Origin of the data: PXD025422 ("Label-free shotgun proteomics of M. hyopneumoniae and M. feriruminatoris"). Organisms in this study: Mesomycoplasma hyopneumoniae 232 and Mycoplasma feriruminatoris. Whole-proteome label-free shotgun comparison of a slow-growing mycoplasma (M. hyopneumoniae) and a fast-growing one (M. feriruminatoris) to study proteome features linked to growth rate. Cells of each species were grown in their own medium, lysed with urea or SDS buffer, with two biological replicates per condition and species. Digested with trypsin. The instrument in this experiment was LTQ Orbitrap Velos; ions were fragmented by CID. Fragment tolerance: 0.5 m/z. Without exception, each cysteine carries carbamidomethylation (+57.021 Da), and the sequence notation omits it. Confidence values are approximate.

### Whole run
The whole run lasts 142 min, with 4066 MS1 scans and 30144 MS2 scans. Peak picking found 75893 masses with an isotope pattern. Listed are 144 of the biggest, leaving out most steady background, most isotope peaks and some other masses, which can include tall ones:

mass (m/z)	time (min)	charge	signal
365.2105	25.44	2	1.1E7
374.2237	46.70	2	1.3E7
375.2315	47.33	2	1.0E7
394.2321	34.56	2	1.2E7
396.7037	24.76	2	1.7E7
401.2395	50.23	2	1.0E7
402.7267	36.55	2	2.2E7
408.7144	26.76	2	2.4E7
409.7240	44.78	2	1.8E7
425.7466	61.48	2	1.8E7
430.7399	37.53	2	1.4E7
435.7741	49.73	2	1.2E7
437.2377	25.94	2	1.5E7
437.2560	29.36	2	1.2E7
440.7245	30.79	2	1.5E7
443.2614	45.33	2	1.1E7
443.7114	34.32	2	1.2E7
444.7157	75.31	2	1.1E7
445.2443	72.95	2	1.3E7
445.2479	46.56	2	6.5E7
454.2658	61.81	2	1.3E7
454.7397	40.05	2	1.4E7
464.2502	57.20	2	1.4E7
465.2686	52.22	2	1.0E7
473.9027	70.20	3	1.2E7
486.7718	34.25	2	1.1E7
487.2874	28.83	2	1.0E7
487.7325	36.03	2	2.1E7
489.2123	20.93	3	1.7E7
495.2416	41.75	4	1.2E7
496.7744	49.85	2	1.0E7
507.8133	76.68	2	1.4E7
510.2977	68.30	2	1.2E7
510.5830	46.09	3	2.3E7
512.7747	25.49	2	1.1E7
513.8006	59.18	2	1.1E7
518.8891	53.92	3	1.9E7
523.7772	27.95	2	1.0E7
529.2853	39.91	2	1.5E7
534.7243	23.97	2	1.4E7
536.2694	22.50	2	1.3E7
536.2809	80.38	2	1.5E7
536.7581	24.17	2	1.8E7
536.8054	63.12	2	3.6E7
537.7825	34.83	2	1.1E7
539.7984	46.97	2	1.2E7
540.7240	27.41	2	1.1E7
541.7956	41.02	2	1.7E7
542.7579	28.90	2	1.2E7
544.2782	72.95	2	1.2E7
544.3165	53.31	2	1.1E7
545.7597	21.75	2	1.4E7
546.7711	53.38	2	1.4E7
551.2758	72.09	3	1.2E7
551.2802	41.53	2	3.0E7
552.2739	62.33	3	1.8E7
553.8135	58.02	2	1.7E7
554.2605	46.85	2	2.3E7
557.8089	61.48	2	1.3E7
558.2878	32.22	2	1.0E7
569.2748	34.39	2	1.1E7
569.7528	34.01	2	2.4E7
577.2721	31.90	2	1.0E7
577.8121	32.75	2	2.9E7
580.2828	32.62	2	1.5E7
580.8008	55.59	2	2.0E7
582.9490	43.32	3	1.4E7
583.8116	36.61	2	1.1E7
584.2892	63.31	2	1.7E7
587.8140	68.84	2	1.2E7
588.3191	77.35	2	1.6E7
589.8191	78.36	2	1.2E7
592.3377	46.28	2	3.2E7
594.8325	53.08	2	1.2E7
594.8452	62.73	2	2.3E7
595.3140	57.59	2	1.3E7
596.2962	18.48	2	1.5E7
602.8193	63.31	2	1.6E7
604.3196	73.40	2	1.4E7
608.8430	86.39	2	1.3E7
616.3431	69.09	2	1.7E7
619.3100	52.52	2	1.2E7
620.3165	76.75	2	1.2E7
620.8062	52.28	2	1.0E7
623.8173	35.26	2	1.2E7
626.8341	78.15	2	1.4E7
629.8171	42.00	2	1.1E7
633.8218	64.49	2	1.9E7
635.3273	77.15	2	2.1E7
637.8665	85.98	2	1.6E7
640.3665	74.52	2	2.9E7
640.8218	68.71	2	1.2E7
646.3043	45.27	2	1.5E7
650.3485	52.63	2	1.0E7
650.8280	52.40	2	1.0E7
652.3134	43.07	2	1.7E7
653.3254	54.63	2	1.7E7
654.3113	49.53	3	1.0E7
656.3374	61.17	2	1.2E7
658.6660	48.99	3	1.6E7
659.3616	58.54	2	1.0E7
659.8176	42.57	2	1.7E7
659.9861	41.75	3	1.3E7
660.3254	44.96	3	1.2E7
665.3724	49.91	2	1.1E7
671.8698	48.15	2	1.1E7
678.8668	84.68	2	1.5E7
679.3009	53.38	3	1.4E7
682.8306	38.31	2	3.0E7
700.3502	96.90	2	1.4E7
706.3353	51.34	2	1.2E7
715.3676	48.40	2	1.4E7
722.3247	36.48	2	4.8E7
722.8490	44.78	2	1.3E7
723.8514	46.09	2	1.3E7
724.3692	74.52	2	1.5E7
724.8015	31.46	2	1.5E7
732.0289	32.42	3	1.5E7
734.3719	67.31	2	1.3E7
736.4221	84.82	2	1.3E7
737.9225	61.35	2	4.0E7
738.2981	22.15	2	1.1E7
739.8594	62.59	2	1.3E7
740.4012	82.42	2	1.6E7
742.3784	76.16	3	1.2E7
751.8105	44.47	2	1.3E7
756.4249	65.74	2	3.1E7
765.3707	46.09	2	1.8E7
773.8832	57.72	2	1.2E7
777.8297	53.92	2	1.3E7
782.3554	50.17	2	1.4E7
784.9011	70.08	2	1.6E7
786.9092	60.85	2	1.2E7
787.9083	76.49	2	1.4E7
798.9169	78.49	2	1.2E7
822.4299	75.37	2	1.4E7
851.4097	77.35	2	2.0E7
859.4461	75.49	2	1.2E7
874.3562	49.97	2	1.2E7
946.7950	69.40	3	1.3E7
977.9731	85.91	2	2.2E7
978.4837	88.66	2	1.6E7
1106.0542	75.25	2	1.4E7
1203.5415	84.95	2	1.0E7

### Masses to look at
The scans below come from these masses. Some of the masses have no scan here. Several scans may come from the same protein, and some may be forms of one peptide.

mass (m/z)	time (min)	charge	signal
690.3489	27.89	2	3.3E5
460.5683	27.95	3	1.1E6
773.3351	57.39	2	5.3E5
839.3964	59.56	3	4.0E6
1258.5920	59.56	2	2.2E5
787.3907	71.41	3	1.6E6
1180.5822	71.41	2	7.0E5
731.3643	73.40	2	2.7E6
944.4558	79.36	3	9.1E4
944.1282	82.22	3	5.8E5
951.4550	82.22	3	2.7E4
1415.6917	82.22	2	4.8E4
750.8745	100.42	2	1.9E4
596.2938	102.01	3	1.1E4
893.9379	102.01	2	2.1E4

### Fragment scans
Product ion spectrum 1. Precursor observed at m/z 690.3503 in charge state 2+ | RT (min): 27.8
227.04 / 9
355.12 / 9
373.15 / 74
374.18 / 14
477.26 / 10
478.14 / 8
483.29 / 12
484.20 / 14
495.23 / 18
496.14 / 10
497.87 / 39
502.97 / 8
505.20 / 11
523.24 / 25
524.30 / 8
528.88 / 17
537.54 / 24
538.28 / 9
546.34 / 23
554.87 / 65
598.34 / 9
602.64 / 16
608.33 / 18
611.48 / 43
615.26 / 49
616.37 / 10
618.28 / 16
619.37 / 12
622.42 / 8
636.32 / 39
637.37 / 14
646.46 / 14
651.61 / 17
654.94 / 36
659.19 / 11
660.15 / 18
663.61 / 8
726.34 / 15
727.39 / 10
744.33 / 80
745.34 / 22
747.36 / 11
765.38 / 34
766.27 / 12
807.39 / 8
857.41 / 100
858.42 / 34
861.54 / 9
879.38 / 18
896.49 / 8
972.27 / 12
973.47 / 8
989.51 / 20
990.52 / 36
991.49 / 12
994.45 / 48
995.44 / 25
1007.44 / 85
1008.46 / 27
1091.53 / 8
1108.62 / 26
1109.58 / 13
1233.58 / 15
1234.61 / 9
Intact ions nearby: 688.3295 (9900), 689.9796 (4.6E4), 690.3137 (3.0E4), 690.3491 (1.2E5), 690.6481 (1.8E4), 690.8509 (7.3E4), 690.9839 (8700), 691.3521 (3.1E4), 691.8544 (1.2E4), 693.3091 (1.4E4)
Sequence: ASINHLENQPEK
Confidence in the match: 0.99
Lower-ranked matches: none in contention
Ion assignments:
227.04 / 9 none
355.12 / 9 none
373.15 / 74 y3
374.18 / 14 y3 isotope
477.26 / 10 none
478.14 / 8 none
483.29 / 12 none
484.20 / 14 y4-NH3
495.23 / 18 a5
496.14 / 10 none
497.87 / 39 y8++
502.97 / 8 none
505.20 / 11 b5-H2O
523.24 / 25 b5
524.30 / 8 b5 isotope
528.88 / 17 none
537.54 / 24 none
538.28 / 9 none
546.34 / 23 none
554.87 / 65 y9++
598.34 / 9 y5-NH3
602.64 / 16 none
608.33 / 18 a6 or b11-H2O++
611.48 / 43 y10++
615.26 / 49 y5
616.37 / 10 y5 isotope
618.28 / 16 b6-H2O
619.37 / 12 none
622.42 / 8 none
636.32 / 39 b6
637.37 / 14 b6 isotope
646.46 / 14 none
651.61 / 17 none
654.94 / 36 y11++
659.19 / 11 none
660.15 / 18 none
663.61 / 8 none
726.34 / 15 y6-H2O
727.39 / 10 none
744.33 / 80 y6
745.34 / 22 y6 isotope
747.36 / 11 b7-H2O
765.38 / 34 b7
766.27 / 12 b7 isotope
807.39 / 8 none
857.41 / 100 y7
858.42 / 34 y7 isotope
861.54 / 9 none
879.38 / 18 b8
896.49 / 8 none
972.27 / 12 none
973.47 / 8 none
989.51 / 20 b9-H2O
990.52 / 36 none
991.49 / 12 none
994.45 / 48 y8
995.44 / 25 y8 isotope
1007.44 / 85 b9
1008.46 / 27 b9 isotope
1091.53 / 8 y9-NH3
1108.62 / 26 y9
1109.58 / 13 y9 isotope
1233.58 / 15 b11
1234.61 / 9 b11 isotope

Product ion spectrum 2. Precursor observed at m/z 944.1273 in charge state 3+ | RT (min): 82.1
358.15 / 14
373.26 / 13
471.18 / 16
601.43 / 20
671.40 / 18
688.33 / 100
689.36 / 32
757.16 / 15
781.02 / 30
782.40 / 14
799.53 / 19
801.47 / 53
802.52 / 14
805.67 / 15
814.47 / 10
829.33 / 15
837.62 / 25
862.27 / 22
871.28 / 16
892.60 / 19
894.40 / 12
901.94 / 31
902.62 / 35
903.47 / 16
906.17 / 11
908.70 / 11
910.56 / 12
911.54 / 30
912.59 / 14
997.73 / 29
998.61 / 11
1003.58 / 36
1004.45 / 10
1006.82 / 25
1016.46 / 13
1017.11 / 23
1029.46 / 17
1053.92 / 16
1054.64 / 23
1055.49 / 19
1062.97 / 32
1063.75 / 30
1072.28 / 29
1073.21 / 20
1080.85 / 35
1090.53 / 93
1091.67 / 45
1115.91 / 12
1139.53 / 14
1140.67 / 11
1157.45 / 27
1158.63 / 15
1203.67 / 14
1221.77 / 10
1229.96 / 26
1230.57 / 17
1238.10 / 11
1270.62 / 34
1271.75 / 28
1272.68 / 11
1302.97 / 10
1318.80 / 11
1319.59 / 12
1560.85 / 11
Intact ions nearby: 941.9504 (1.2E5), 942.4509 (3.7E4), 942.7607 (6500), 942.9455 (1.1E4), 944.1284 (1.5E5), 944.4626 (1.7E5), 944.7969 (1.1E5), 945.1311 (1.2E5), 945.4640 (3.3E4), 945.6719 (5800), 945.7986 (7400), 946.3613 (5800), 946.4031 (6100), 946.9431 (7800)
Sequence: NLENSLQETQINQDISTTISNNPEK
Confidence in the match: 0.99
Lower-ranked matches: none in contention
Ion assignments:
358.15 / 14 none
373.26 / 13 y3
471.18 / 16 b4
601.43 / 20 y5
671.40 / 18 b6
688.33 / 100 y6
689.36 / 32 y6 isotope
757.16 / 15 b13++
781.02 / 30 y14++
782.40 / 14 b7-NH3
799.53 / 19 b7
801.47 / 53 y7
802.52 / 14 y7 isotope
805.67 / 15 b14-H2O++
814.47 / 10 b14++
829.33 / 15 none
837.62 / 25 y15++
862.27 / 22 none
871.28 / 16 b15++
892.60 / 19 y16-H2O++
894.40 / 12 none
901.94 / 31 y16++
902.62 / 35 y8
903.47 / 16 y8 isotope
906.17 / 11 none
908.70 / 11 none
910.56 / 12 none
911.54 / 30 none
912.59 / 14 none
997.73 / 29 none
998.61 / 11 none
1003.58 / 36 y9
1004.45 / 10 y9 isotope
1006.82 / 25 none
1016.46 / 13 y18++
1017.11 / 23 none
1029.46 / 17 b9
1053.92 / 16 none
1054.64 / 23 none
1055.49 / 19 none
1062.97 / 32 b19-H2O++
1063.75 / 30 none
1072.28 / 29 b19++
1073.21 / 20 none
1080.85 / 35 y19++
1090.53 / 93 y10
1091.67 / 45 y10 isotope
1115.91 / 12 b20++
1139.53 / 14 b10-H2O
1140.67 / 11 b10-H2O isotope
1157.45 / 27 b10
1158.63 / 15 b10 isotope
1203.67 / 14 y11
1221.77 / 10 none
1229.96 / 26 b22++
1230.57 / 17 none
1238.10 / 11 y22++
1270.62 / 34 b11
1271.75 / 28 b11 isotope
1272.68 / 11 none
1302.97 / 10 none
1318.80 / 11 y12
1319.59 / 12 none
1560.85 / 11 y14

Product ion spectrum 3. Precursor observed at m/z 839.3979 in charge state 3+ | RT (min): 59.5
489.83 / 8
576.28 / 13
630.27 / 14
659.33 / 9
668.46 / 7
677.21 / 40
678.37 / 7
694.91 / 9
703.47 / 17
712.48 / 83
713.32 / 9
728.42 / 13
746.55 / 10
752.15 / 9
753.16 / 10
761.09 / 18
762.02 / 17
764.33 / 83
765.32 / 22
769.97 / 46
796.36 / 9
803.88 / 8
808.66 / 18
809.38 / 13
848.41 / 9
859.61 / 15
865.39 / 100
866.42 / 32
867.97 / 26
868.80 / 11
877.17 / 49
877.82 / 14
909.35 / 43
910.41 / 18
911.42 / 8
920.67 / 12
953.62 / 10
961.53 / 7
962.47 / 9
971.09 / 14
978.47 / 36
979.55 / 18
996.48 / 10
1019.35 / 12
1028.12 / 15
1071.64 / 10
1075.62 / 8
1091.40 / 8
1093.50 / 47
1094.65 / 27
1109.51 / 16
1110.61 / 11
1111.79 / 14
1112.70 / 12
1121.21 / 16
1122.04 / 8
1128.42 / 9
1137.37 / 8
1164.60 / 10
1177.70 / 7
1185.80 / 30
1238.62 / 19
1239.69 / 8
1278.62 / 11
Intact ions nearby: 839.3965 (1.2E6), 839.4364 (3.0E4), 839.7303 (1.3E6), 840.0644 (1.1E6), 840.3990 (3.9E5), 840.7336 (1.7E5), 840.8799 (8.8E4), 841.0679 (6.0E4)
Sequence: DQAESHQISLENADLTSTNSVEK
Confidence in the match: 0.99
Lower-ranked matches: none in contention
Ion assignments:
489.83 / 8 none
576.28 / 13 y5
630.27 / 14 none
659.33 / 9 y6-H2O
668.46 / 7 none
677.21 / 40 y6 or b12++
678.37 / 7 none
694.91 / 9 none
703.47 / 17 b13-H2O++
712.48 / 83 b13++
713.32 / 9 none
728.42 / 13 none
746.55 / 10 none
752.15 / 9 none
753.16 / 10 none
761.09 / 18 y14++ or b14-H2O++
762.02 / 17 none
764.33 / 83 y7
765.32 / 22 y7 isotope
769.97 / 46 b14++
796.36 / 9 b7
803.88 / 8 none
808.66 / 18 none
809.38 / 13 none
848.41 / 9 y8-NH3
859.61 / 15 none
865.39 / 100 y8
866.42 / 32 y8 isotope
867.97 / 26 b16-H2O++
868.80 / 11 none
877.17 / 49 b16++
877.82 / 14 none
909.35 / 43 b8
910.41 / 18 b8 isotope
911.42 / 8 none
920.67 / 12 b17++
953.62 / 10 none
961.53 / 7 y9-NH3
962.47 / 9 none
971.09 / 14 b18++
978.47 / 36 y9
979.55 / 18 y9 isotope
996.48 / 10 b9
1019.35 / 12 none
1028.12 / 15 b19++ or y19-H2O++
1071.64 / 10 b20++
1075.62 / 8 none
1091.40 / 8 none
1093.50 / 47 y10
1094.65 / 27 y10 isotope
1109.51 / 16 b10
1110.61 / 11 b10 isotope
1111.79 / 14 none
1112.70 / 12 none
1121.21 / 16 b21++
1122.04 / 8 none
1128.42 / 9 none
1137.37 / 8 none
1164.60 / 10 y11
1177.70 / 7 none
1185.80 / 30 b22++
1238.62 / 19 b11
1239.69 / 8 b11 isotope
1278.62 / 11 y12

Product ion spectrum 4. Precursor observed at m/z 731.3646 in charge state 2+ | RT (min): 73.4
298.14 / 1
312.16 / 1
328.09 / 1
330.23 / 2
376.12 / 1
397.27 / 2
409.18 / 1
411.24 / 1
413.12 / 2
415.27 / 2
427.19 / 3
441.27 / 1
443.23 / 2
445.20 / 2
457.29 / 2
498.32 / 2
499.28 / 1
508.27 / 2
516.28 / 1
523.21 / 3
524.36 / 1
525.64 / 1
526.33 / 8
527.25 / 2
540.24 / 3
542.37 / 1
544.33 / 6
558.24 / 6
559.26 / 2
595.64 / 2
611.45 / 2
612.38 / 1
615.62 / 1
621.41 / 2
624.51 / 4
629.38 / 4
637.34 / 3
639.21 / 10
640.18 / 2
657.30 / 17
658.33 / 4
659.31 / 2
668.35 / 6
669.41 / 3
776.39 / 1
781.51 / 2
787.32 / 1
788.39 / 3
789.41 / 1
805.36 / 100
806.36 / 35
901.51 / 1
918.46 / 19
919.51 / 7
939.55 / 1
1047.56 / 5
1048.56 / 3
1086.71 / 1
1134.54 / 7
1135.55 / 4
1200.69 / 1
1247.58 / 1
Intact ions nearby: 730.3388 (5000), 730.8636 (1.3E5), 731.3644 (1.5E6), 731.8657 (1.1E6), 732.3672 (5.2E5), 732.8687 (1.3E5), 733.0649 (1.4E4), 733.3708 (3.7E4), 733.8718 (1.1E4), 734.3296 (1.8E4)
Sequence: VDLSELPANFNDK
Confidence in the match: 0.99
Lower-ranked matches: none in contention
Ion assignments:
298.14 / 1 none
312.16 / 1 none
328.09 / 1 none
330.23 / 2 none
376.12 / 1 none
397.27 / 2 b4-H2O
409.18 / 1 none
411.24 / 1 none
413.12 / 2 none
415.27 / 2 none
427.19 / 3 none
441.27 / 1 none
443.23 / 2 none
445.20 / 2 none
457.29 / 2 none
498.32 / 2 none
499.28 / 1 none
508.27 / 2 none
516.28 / 1 none
523.21 / 3 y4
524.36 / 1 y4 isotope
525.64 / 1 none
526.33 / 8 b5-H2O
527.25 / 2 none
540.24 / 3 none
542.37 / 1 none
544.33 / 6 b5
558.24 / 6 none
559.26 / 2 none
595.64 / 2 none
611.45 / 2 none
612.38 / 1 none
615.62 / 1 none
621.41 / 2 none
624.51 / 4 y11++
629.38 / 4 a6
637.34 / 3 y5
639.21 / 10 b6-H2O
640.18 / 2 b6-H2O isotope
657.30 / 17 b6
658.33 / 4 b6 isotope
659.31 / 2 none
668.35 / 6 none
669.41 / 3 none
776.39 / 1 none
781.51 / 2 none
787.32 / 1 none
788.39 / 3 y7-NH3
789.41 / 1 y7-NH3 isotope
805.36 / 100 y7
806.36 / 35 y7 isotope
901.51 / 1 none
918.46 / 19 y8
919.51 / 7 y8 isotope
939.55 / 1 none
1047.56 / 5 y9
1048.56 / 3 y9 isotope
1086.71 / 1 none
1134.54 / 7 y10
1135.55 / 4 y10 isotope
1200.69 / 1 none
1247.58 / 1 none

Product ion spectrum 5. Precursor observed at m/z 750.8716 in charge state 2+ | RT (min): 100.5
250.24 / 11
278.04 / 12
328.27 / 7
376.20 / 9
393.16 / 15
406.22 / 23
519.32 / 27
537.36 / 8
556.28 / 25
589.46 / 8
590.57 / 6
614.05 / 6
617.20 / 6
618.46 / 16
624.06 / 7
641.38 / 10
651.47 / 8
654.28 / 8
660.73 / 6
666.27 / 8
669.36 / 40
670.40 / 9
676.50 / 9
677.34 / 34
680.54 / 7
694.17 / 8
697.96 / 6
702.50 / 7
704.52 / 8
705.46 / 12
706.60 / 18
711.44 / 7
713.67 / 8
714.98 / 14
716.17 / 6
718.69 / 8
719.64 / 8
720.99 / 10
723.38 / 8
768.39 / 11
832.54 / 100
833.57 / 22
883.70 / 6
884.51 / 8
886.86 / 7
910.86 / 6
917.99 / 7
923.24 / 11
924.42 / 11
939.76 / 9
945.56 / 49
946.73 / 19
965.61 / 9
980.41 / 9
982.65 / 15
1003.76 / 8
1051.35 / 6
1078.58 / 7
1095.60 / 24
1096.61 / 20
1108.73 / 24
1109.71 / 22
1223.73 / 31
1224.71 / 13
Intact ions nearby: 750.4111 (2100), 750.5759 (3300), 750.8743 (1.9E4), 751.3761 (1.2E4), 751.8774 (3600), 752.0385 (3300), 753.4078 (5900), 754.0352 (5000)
Sequence: NYDYIVDVLMQK
Confidence in the match: 0.99
Lower-ranked matches: none in contention
Ion assignments:
250.24 / 11 a2
278.04 / 12 b2
328.27 / 7 none
376.20 / 9 b3-NH3
393.16 / 15 b3
406.22 / 23 y3
519.32 / 27 y4
537.36 / 8 none
556.28 / 25 b4
589.46 / 8 none
590.57 / 6 none
614.05 / 6 none
617.20 / 6 none
618.46 / 16 y5
624.06 / 7 none
641.38 / 10 a5
651.47 / 8 b5-H2O
654.28 / 8 none
660.73 / 6 none
666.27 / 8 none
669.36 / 40 b5
670.40 / 9 b5 isotope
676.50 / 9 none
677.34 / 34 none
680.54 / 7 none
694.17 / 8 none
697.96 / 6 none
702.50 / 7 none
704.52 / 8 none
705.46 / 12 none
706.60 / 18 none
711.44 / 7 none
713.67 / 8 none
714.98 / 14 none
716.17 / 6 none
718.69 / 8 none
719.64 / 8 none
720.99 / 10 none
723.38 / 8 none
768.39 / 11 b6
832.54 / 100 y7
833.57 / 22 y7 isotope
883.70 / 6 none
884.51 / 8 none
886.86 / 7 none
910.86 / 6 none
917.99 / 7 none
923.24 / 11 none
924.42 / 11 none
939.76 / 9 none
945.56 / 49 y8
946.73 / 19 y8 isotope
965.61 / 9 none
980.41 / 9 none
982.65 / 15 b8
1003.76 / 8 none
1051.35 / 6 none
1078.58 / 7 b9-NH3
1095.60 / 24 b9
1096.61 / 20 b9 isotope
1108.73 / 24 y9
1109.71 / 22 none
1223.73 / 31 y10
1224.71 / 13 y10 isotope

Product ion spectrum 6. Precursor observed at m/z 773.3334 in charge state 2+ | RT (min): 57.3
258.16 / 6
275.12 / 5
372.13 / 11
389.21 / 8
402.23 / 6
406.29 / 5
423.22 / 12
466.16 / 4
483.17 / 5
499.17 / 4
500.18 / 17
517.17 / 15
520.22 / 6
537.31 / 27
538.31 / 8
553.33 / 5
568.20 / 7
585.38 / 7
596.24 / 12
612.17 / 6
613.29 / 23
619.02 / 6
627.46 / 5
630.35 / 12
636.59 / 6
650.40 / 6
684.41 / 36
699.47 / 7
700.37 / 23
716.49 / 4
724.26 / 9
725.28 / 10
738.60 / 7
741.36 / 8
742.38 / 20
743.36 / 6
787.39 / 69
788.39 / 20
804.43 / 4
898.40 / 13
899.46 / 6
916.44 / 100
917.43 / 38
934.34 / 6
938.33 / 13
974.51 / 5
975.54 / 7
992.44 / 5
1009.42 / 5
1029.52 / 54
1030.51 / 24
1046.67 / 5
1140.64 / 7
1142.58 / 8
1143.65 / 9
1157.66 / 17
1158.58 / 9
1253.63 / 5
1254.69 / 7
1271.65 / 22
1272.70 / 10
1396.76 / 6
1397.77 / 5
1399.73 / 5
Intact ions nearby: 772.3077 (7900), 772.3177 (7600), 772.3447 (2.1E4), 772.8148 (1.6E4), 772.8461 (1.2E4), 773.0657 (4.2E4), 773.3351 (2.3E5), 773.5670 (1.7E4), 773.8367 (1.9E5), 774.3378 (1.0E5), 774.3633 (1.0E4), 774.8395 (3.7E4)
Sequence: CNNQLESYNFEK
Confidence in the match: 0.99
Lower-ranked matches: none in contention
Ion assignments:
258.16 / 6 none
275.12 / 5 b2
372.13 / 11 b3-NH3
389.21 / 8 b3
402.23 / 6 none
406.29 / 5 y3-NH3
423.22 / 12 y3
466.16 / 4 none
483.17 / 5 none
499.17 / 4 b4-H2O
500.18 / 17 b4-NH3
517.17 / 15 b4
520.22 / 6 y4-NH3
537.31 / 27 y4
538.31 / 8 y4 isotope
553.33 / 5 none
568.20 / 7 none
585.38 / 7 none
596.24 / 12 none
612.17 / 6 b5-H2O
613.29 / 23 b5-NH3
619.02 / 6 none
627.46 / 5 none
630.35 / 12 b5
636.59 / 6 none
650.40 / 6 none
684.41 / 36 y11-H2O++
699.47 / 7 none
700.37 / 23 y5
716.49 / 4 none
724.26 / 9 none
725.28 / 10 none
738.60 / 7 none
741.36 / 8 b6-H2O
742.38 / 20 b6-NH3
743.36 / 6 b6-NH3 isotope
787.39 / 69 y6
788.39 / 20 y6 isotope
804.43 / 4 none
898.40 / 13 y7-H2O
899.46 / 6 none
916.44 / 100 y7
917.43 / 38 y7 isotope
934.34 / 6 none
938.33 / 13 none
974.51 / 5 none
975.54 / 7 none
992.44 / 5 b8-NH3
1009.42 / 5 b8
1029.52 / 54 y8
1030.51 / 24 y8 isotope
1046.67 / 5 none
1140.64 / 7 y9-NH3
1142.58 / 8 none
1143.65 / 9 none
1157.66 / 17 y9
1158.58 / 9 y9 isotope
1253.63 / 5 none
1254.69 / 7 y10-NH3
1271.65 / 22 y10
1272.70 / 10 y10 isotope
1396.76 / 6 none
1397.77 / 5 none
1399.73 / 5 b11

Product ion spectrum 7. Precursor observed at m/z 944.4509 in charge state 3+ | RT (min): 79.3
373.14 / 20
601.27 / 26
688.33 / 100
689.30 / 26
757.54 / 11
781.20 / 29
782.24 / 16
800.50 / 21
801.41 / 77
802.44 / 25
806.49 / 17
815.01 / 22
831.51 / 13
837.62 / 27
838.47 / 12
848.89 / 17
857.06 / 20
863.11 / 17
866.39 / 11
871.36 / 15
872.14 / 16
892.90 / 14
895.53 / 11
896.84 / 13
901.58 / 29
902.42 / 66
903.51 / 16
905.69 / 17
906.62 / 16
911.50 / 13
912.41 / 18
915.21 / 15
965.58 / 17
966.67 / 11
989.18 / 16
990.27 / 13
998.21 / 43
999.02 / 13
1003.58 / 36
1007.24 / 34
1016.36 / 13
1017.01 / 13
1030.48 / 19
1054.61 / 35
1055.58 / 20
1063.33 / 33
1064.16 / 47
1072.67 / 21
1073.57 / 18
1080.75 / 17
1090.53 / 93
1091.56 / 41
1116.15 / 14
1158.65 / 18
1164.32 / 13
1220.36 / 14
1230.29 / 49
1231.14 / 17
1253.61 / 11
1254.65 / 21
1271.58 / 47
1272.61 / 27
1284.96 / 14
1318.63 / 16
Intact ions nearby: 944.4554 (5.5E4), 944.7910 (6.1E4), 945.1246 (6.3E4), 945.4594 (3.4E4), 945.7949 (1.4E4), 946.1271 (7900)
Relative to scan 2, the neutral mass is about 0.97 Da heavier. Shared peaks include scan 2's y8, y9, y10, y12, y14++, y15++, y16++ and y19++.
Sequence: N[+0.9840]LENSLQETQINQDISTTISNNPEK
Confidence in the match: 0.60
Lower-ranked matches: NLEN[+0.9840]SLQETQINQDISTTISNNPEK - 0.20; NLENSLQ[+0.9840]ETQINQDISTTISNNPEK - 0.05; none of these - 0.15
Ion assignments for the first candidate:
373.14 / 20 y3
601.27 / 26 y5
688.33 / 100 y6
689.30 / 26 y6 isotope
757.54 / 11 b13++
781.20 / 29 y14++
782.24 / 16 none
800.50 / 21 b7
801.41 / 77 y7
802.44 / 25 y7 isotope
806.49 / 17 none
815.01 / 22 b14++
831.51 / 13 none
837.62 / 27 y15++
838.47 / 12 none
848.89 / 17 none
857.06 / 20 none
863.11 / 17 none
866.39 / 11 none
871.36 / 15 b15++
872.14 / 16 none
892.90 / 14 none
895.53 / 11 none
896.84 / 13 none
901.58 / 29 y16++
902.42 / 66 y8
903.51 / 16 y8 isotope
905.69 / 17 none
906.62 / 16 none
911.50 / 13 none
912.41 / 18 b8-NH3
915.21 / 15 b16++
965.58 / 17 b17++
966.67 / 11 none
989.18 / 16 none
990.27 / 13 none
998.21 / 43 none
999.02 / 13 none
1003.58 / 36 y9
1007.24 / 34 b18-H2O++
1016.36 / 13 y18++ or b18++
1017.01 / 13 none
1030.48 / 19 b9
1054.61 / 35 none
1055.58 / 20 none
1063.33 / 33 none
1064.16 / 47 none
1072.67 / 21 b19++
1073.57 / 18 none
1080.75 / 17 y19++
1090.53 / 93 y10
1091.56 / 41 y10 isotope
1116.15 / 14 b20++
1158.65 / 18 b10
1164.32 / 13 none
1220.36 / 14 none
1230.29 / 49 b22++
1231.14 / 17 none
1253.61 / 11 b11-H2O
1254.65 / 21 none
1271.58 / 47 b11
1272.61 / 27 b11 isotope
1284.96 / 14 none
1318.63 / 16 y12

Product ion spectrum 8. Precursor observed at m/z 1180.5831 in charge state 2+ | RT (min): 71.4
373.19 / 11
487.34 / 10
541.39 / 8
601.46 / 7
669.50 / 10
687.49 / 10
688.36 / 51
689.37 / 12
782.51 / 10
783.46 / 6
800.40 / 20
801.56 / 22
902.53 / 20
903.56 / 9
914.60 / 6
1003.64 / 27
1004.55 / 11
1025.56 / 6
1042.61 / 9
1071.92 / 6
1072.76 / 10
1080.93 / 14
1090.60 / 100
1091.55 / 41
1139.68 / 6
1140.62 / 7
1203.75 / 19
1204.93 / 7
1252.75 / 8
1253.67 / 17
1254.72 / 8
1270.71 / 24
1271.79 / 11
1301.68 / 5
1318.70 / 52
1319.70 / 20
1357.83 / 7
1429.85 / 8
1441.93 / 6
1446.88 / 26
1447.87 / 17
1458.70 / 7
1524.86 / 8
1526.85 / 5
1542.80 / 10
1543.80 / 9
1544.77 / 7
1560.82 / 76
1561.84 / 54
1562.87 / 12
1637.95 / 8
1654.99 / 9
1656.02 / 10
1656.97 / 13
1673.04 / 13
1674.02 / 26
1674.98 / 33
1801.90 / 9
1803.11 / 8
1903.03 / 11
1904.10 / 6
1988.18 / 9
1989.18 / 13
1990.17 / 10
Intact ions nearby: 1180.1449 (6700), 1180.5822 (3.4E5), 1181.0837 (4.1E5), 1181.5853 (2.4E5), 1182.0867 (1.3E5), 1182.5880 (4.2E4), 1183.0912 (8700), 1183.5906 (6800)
Against scan 2, this peptide measures about 470.21 Da lighter. The peaks in common include that scan's y7, y8, y9, y10, y11, y12, y14 and y19++. Moved by the same mass: that scan's b10 to 687.49 (b6 here), b11 to 800.40 (b7 here).
Sequence: SLQETQINQDISTTISNNPEK
Confidence in the match: 0.99
Lower-ranked matches: none in contention
Ion assignments:
373.19 / 11 y3
487.34 / 10 y4
541.39 / 8 b5-H2O
601.46 / 7 y5
669.50 / 10 b6-H2O
687.49 / 10 b6
688.36 / 51 y6
689.37 / 12 y6 isotope
782.51 / 10 b7-H2O
783.46 / 6 none
800.40 / 20 b7
801.56 / 22 y7
902.53 / 20 y8
903.56 / 9 y8 isotope
914.60 / 6 b8
1003.64 / 27 y9
1004.55 / 11 y9 isotope
1025.56 / 6 b9-NH3
1042.61 / 9 b9
1071.92 / 6 none
1072.76 / 10 none
1080.93 / 14 y19++
1090.60 / 100 y10
1091.55 / 41 y10 isotope
1139.68 / 6 b10-H2O
1140.62 / 7 b10-NH3
1203.75 / 19 y11
1204.93 / 7 y11 isotope
1252.75 / 8 b11-H2O
1253.67 / 17 b11-NH3
1254.72 / 8 b11-NH3 isotope
1270.71 / 24 b11
1271.79 / 11 b11 isotope
1301.68 / 5 y12-NH3
1318.70 / 52 y12
1319.70 / 20 y12 isotope
1357.83 / 7 b12
1429.85 / 8 y13-NH3
1441.93 / 6 b13-NH3
1446.88 / 26 y13
1447.87 / 17 y13 isotope
1458.70 / 7 b13
1524.86 / 8 none
1526.85 / 5 none
1542.80 / 10 b14-NH3 or y14-H2O
1543.80 / 9 none
1544.77 / 7 none
1560.82 / 76 y14
1561.84 / 54 y14 isotope
1562.87 / 12 none
1637.95 / 8 none
1654.99 / 9 b15-H2O
1656.02 / 10 b15-H2O isotope
1656.97 / 13 y15-NH3
1673.04 / 13 b15
1674.02 / 26 y15
1674.98 / 33 y15 isotope
1801.90 / 9 y16
1803.11 / 8 none
1903.03 / 11 y17
1904.10 / 6 y17 isotope
1988.18 / 9 b18
1989.18 / 13 b18 isotope
1990.17 / 10 none

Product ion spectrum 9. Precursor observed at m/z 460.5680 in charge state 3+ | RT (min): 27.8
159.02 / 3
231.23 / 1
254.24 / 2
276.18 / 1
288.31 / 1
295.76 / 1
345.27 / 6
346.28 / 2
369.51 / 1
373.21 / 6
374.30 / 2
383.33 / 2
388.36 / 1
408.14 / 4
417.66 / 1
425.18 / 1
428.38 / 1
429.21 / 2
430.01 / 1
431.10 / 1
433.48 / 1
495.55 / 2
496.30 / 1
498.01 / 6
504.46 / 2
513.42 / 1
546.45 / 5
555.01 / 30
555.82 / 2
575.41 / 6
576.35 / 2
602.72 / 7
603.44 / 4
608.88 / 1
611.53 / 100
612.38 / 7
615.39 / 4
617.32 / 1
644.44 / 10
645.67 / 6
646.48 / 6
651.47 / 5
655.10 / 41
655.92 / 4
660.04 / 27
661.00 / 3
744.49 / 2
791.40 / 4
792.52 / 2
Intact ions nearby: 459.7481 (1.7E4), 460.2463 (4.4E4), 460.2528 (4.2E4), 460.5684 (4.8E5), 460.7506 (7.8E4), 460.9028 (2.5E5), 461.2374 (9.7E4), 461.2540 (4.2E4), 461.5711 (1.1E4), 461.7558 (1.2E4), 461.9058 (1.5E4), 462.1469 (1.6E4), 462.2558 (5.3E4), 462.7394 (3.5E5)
The same neutral mass as scan 1, at another charge and at about the same time. The peaks in common include scan 1's y3, y5, y6, y8++, y9++, y10++ and y11++.
Sequence: ASINHLENQPEK
Confidence in the match: 0.99
Lower-ranked matches: none in contention
Ion assignments:
159.02 / 3 b2
231.23 / 1 none
254.24 / 2 none
276.18 / 1 none
288.31 / 1 none
295.76 / 1 none
345.27 / 6 none
346.28 / 2 none
369.51 / 1 none
373.21 / 6 y3
374.30 / 2 y3 isotope
383.33 / 2 none
388.36 / 1 none
408.14 / 4 none
417.66 / 1 none
425.18 / 1 none
428.38 / 1 none
429.21 / 2 none
430.01 / 1 none
431.10 / 1 none
433.48 / 1 none
495.55 / 2 none
496.30 / 1 none
498.01 / 6 y8++
504.46 / 2 b9++
513.42 / 1 none
546.45 / 5 none
555.01 / 30 y9++
555.82 / 2 none
575.41 / 6 none
576.35 / 2 none
602.72 / 7 none
603.44 / 4 none
608.88 / 1 none
611.53 / 100 y10++
612.38 / 7 none
615.39 / 4 y5
617.32 / 1 none
644.44 / 10 none
645.67 / 6 none
646.48 / 6 none
651.47 / 5 none
655.10 / 41 y11++
655.92 / 4 none
660.04 / 27 none
661.00 / 3 none
744.49 / 2 y6
791.40 / 4 none
792.52 / 2 none

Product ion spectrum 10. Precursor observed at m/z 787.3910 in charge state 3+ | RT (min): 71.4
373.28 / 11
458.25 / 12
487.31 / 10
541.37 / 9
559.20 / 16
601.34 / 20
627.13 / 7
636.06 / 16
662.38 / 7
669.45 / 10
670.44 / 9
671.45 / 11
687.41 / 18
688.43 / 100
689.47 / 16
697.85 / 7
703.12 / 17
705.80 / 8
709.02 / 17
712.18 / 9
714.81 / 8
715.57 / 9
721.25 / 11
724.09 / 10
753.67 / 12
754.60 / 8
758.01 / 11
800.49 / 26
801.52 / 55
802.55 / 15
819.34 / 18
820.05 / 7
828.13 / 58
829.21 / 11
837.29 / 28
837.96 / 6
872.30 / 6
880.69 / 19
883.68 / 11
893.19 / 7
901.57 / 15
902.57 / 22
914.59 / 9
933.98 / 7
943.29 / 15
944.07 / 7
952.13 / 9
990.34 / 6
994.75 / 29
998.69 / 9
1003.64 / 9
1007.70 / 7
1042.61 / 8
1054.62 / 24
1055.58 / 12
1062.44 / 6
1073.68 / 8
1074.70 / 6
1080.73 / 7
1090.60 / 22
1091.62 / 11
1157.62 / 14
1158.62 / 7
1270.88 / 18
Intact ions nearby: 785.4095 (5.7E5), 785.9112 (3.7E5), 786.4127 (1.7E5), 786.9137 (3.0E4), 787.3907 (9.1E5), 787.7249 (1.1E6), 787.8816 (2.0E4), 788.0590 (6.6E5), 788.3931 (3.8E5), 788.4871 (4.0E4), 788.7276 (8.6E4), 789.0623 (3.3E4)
Same neutral mass as scan 8, in a different charge state and at about the same time. Shared peaks include scan 8's y4, y5, y6, y7, y8, y9, y10 and y19++.
Sequence: SLQETQINQDISTTISNNPEK
Confidence in the match: 0.99
Lower-ranked matches: none in contention
Ion assignments:
373.28 / 11 y3
458.25 / 12 b4
487.31 / 10 y4
541.37 / 9 b5-H2O
559.20 / 16 b5
601.34 / 20 y5
627.13 / 7 b11-H2O++
636.06 / 16 b11++
662.38 / 7 none
669.45 / 10 b6-H2O
670.44 / 9 none
671.45 / 11 none
687.41 / 18 b6
688.43 / 100 y6
689.47 / 16 y6 isotope
697.85 / 7 none
703.12 / 17 none
705.80 / 8 none
709.02 / 17 none
712.18 / 9 none
714.81 / 8 none
715.57 / 9 none
721.25 / 11 none
724.09 / 10 y13++
753.67 / 12 none
754.60 / 8 none
758.01 / 11 none
800.49 / 26 b7
801.52 / 55 y7
802.55 / 15 y7 isotope
819.34 / 18 none
820.05 / 7 none
828.13 / 58 b15-H2O++
829.21 / 11 none
837.29 / 28 b15++ or y15++
837.96 / 6 none
872.30 / 6 none
880.69 / 19 b16++
883.68 / 11 none
893.19 / 7 none
901.57 / 15 y16++
902.57 / 22 y8
914.59 / 9 b8
933.98 / 7 none
943.29 / 15 none
944.07 / 7 none
952.13 / 9 y17++
990.34 / 6 none
994.75 / 29 b18++
998.69 / 9 none
1003.64 / 9 y9
1007.70 / 7 y18-H2O++
1042.61 / 8 b9
1054.62 / 24 none
1055.58 / 12 none
1062.44 / 6 none
1073.68 / 8 y10-NH3
1074.70 / 6 y10-NH3 isotope
1080.73 / 7 y19++
1090.60 / 22 y10
1091.62 / 11 y10 isotope
1157.62 / 14 b10
1158.62 / 7 b10 isotope
1270.88 / 18 none

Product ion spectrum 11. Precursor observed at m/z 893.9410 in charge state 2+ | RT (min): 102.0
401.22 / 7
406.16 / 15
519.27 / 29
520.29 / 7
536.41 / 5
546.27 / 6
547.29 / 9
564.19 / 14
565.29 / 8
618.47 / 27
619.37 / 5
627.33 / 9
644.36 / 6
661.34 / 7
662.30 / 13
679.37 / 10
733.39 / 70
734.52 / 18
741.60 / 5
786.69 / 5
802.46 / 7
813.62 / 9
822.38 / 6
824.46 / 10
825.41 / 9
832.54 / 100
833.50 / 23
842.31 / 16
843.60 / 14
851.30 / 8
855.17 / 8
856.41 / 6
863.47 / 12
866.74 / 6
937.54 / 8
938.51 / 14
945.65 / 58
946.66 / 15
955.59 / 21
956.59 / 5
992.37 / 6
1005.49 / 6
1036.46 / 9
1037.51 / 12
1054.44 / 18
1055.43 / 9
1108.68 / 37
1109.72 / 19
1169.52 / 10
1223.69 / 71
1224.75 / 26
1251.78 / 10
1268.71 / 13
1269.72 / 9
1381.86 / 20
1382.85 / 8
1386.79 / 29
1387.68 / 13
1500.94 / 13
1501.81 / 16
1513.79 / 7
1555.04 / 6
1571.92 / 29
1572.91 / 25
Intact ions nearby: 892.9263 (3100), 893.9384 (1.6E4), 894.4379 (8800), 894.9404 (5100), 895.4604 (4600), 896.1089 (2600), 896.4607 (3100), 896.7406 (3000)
Against scan 5, this peptide measures about 286.14 Da heavier. Shared peaks include that scan's y3, y4, y5, y7, y8, y9 and y10. Moved by the same mass: scan 5's b2 to 564.19 (b5 here), b3 to 679.37 (b6 here), b4 to 842.31 (b7 here), b5 to 955.59 (b8 here), b6 to 1054.44 (b9 here).
Sequence: SQANYDYIVDVLMQK
Confidence in the match: 0.99
Lower-ranked matches: none in contention
Ion assignments:
401.22 / 7 b4
406.16 / 15 y3
519.27 / 29 y4
520.29 / 7 y4 isotope
536.41 / 5 a5
546.27 / 6 b5-H2O
547.29 / 9 b5-NH3
564.19 / 14 b5
565.29 / 8 none
618.47 / 27 y5
619.37 / 5 y5 isotope
627.33 / 9 none
644.36 / 6 none
661.34 / 7 b6-H2O
662.30 / 13 b6-NH3
679.37 / 10 b6
733.39 / 70 y6
734.52 / 18 y6 isotope
741.60 / 5 none
786.69 / 5 y13++
802.46 / 7 none
813.62 / 9 none
822.38 / 6 none
824.46 / 10 b7-H2O
825.41 / 9 none
832.54 / 100 y7
833.50 / 23 y7 isotope
842.31 / 16 b7
843.60 / 14 none
851.30 / 8 none
855.17 / 8 none
856.41 / 6 none
863.47 / 12 none
866.74 / 6 none
937.54 / 8 b8-H2O
938.51 / 14 b8-NH3
945.65 / 58 y8
946.66 / 15 y8 isotope
955.59 / 21 b8
956.59 / 5 b8 isotope
992.37 / 6 none
1005.49 / 6 none
1036.46 / 9 b9-H2O
1037.51 / 12 b9-NH3
1054.44 / 18 b9
1055.43 / 9 b9 isotope
1108.68 / 37 y9
1109.72 / 19 y9 isotope
1169.52 / 10 b10
1223.69 / 71 y10
1224.75 / 26 y10 isotope
1251.78 / 10 b11-NH3
1268.71 / 13 b11
1269.72 / 9 b11 isotope
1381.86 / 20 b12
1382.85 / 8 b12 isotope
1386.79 / 29 y11
1387.68 / 13 y11 isotope
1500.94 / 13 y12
1501.81 / 16 none
1513.79 / 7 none
1555.04 / 6 none
1571.92 / 29 y13
1572.91 / 25 y13 isotope

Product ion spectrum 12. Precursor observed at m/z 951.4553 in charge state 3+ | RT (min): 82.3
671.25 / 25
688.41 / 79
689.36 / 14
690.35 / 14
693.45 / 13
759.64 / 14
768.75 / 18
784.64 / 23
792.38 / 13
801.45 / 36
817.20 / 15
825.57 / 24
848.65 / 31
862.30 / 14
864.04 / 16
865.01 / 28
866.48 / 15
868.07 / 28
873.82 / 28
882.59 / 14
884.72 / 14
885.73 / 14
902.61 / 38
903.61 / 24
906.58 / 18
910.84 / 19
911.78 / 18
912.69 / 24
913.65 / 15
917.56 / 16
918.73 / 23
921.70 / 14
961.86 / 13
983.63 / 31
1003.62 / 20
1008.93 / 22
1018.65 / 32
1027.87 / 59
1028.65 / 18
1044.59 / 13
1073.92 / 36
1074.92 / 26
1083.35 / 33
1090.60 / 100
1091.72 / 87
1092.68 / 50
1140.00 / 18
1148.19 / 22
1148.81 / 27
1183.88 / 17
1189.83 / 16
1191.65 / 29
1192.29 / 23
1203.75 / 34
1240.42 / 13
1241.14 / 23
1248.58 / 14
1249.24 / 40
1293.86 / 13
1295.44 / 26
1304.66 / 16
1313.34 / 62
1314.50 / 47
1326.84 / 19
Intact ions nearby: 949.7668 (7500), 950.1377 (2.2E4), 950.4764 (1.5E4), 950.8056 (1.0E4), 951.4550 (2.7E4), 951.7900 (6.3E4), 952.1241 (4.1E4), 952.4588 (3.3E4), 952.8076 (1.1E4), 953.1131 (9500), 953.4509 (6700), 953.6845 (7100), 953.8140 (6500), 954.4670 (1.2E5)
Sequence: unassigned

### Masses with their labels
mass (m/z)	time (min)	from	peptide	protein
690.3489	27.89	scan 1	ASINHLENQPEK	mhp696
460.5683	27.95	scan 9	ASINHLENQPEK	mhp696
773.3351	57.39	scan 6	CNNQLESYNFEK	mhp696
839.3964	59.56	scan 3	DQAESHQISLENADLTSTNSVEK	mhp696
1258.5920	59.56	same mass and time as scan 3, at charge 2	DQAESHQISLENADLTSTNSVEK	mhp696
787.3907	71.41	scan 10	SLQETQINQDISTTISNNPEK	mhp696
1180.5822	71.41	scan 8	SLQETQINQDISTTISNNPEK	mhp696
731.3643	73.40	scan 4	VDLSELPANFNDK	mhp696
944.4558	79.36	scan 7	N[+0.9840]LENSLQETQINQDISTTISNNPEK (site uncertain)	mhp696
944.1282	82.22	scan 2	NLENSLQETQINQDISTTISNNPEK	mhp696
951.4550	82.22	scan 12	unlabelled	-
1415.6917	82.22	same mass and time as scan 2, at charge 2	NLENSLQETQINQDISTTISNNPEK	mhp696
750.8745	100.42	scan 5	NYDYIVDVLMQK	mhp696
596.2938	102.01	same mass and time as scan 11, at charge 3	SQANYDYIVDVLMQK	mhp696
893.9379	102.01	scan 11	SQANYDYIVDVLMQK	mhp696

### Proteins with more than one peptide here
- Scans 1, 2, 3, 4, 5, 6, 7, 8, 9, 10 and 11: 8 peptides of ATPase dynein-related AAA domain-containing protein (mhp696, Q5ZZL2, Mesomycoplasma hyopneumoniae). These scans cover residues 218-229, 248-262, 279-315 and 332-367 of its 867 residues.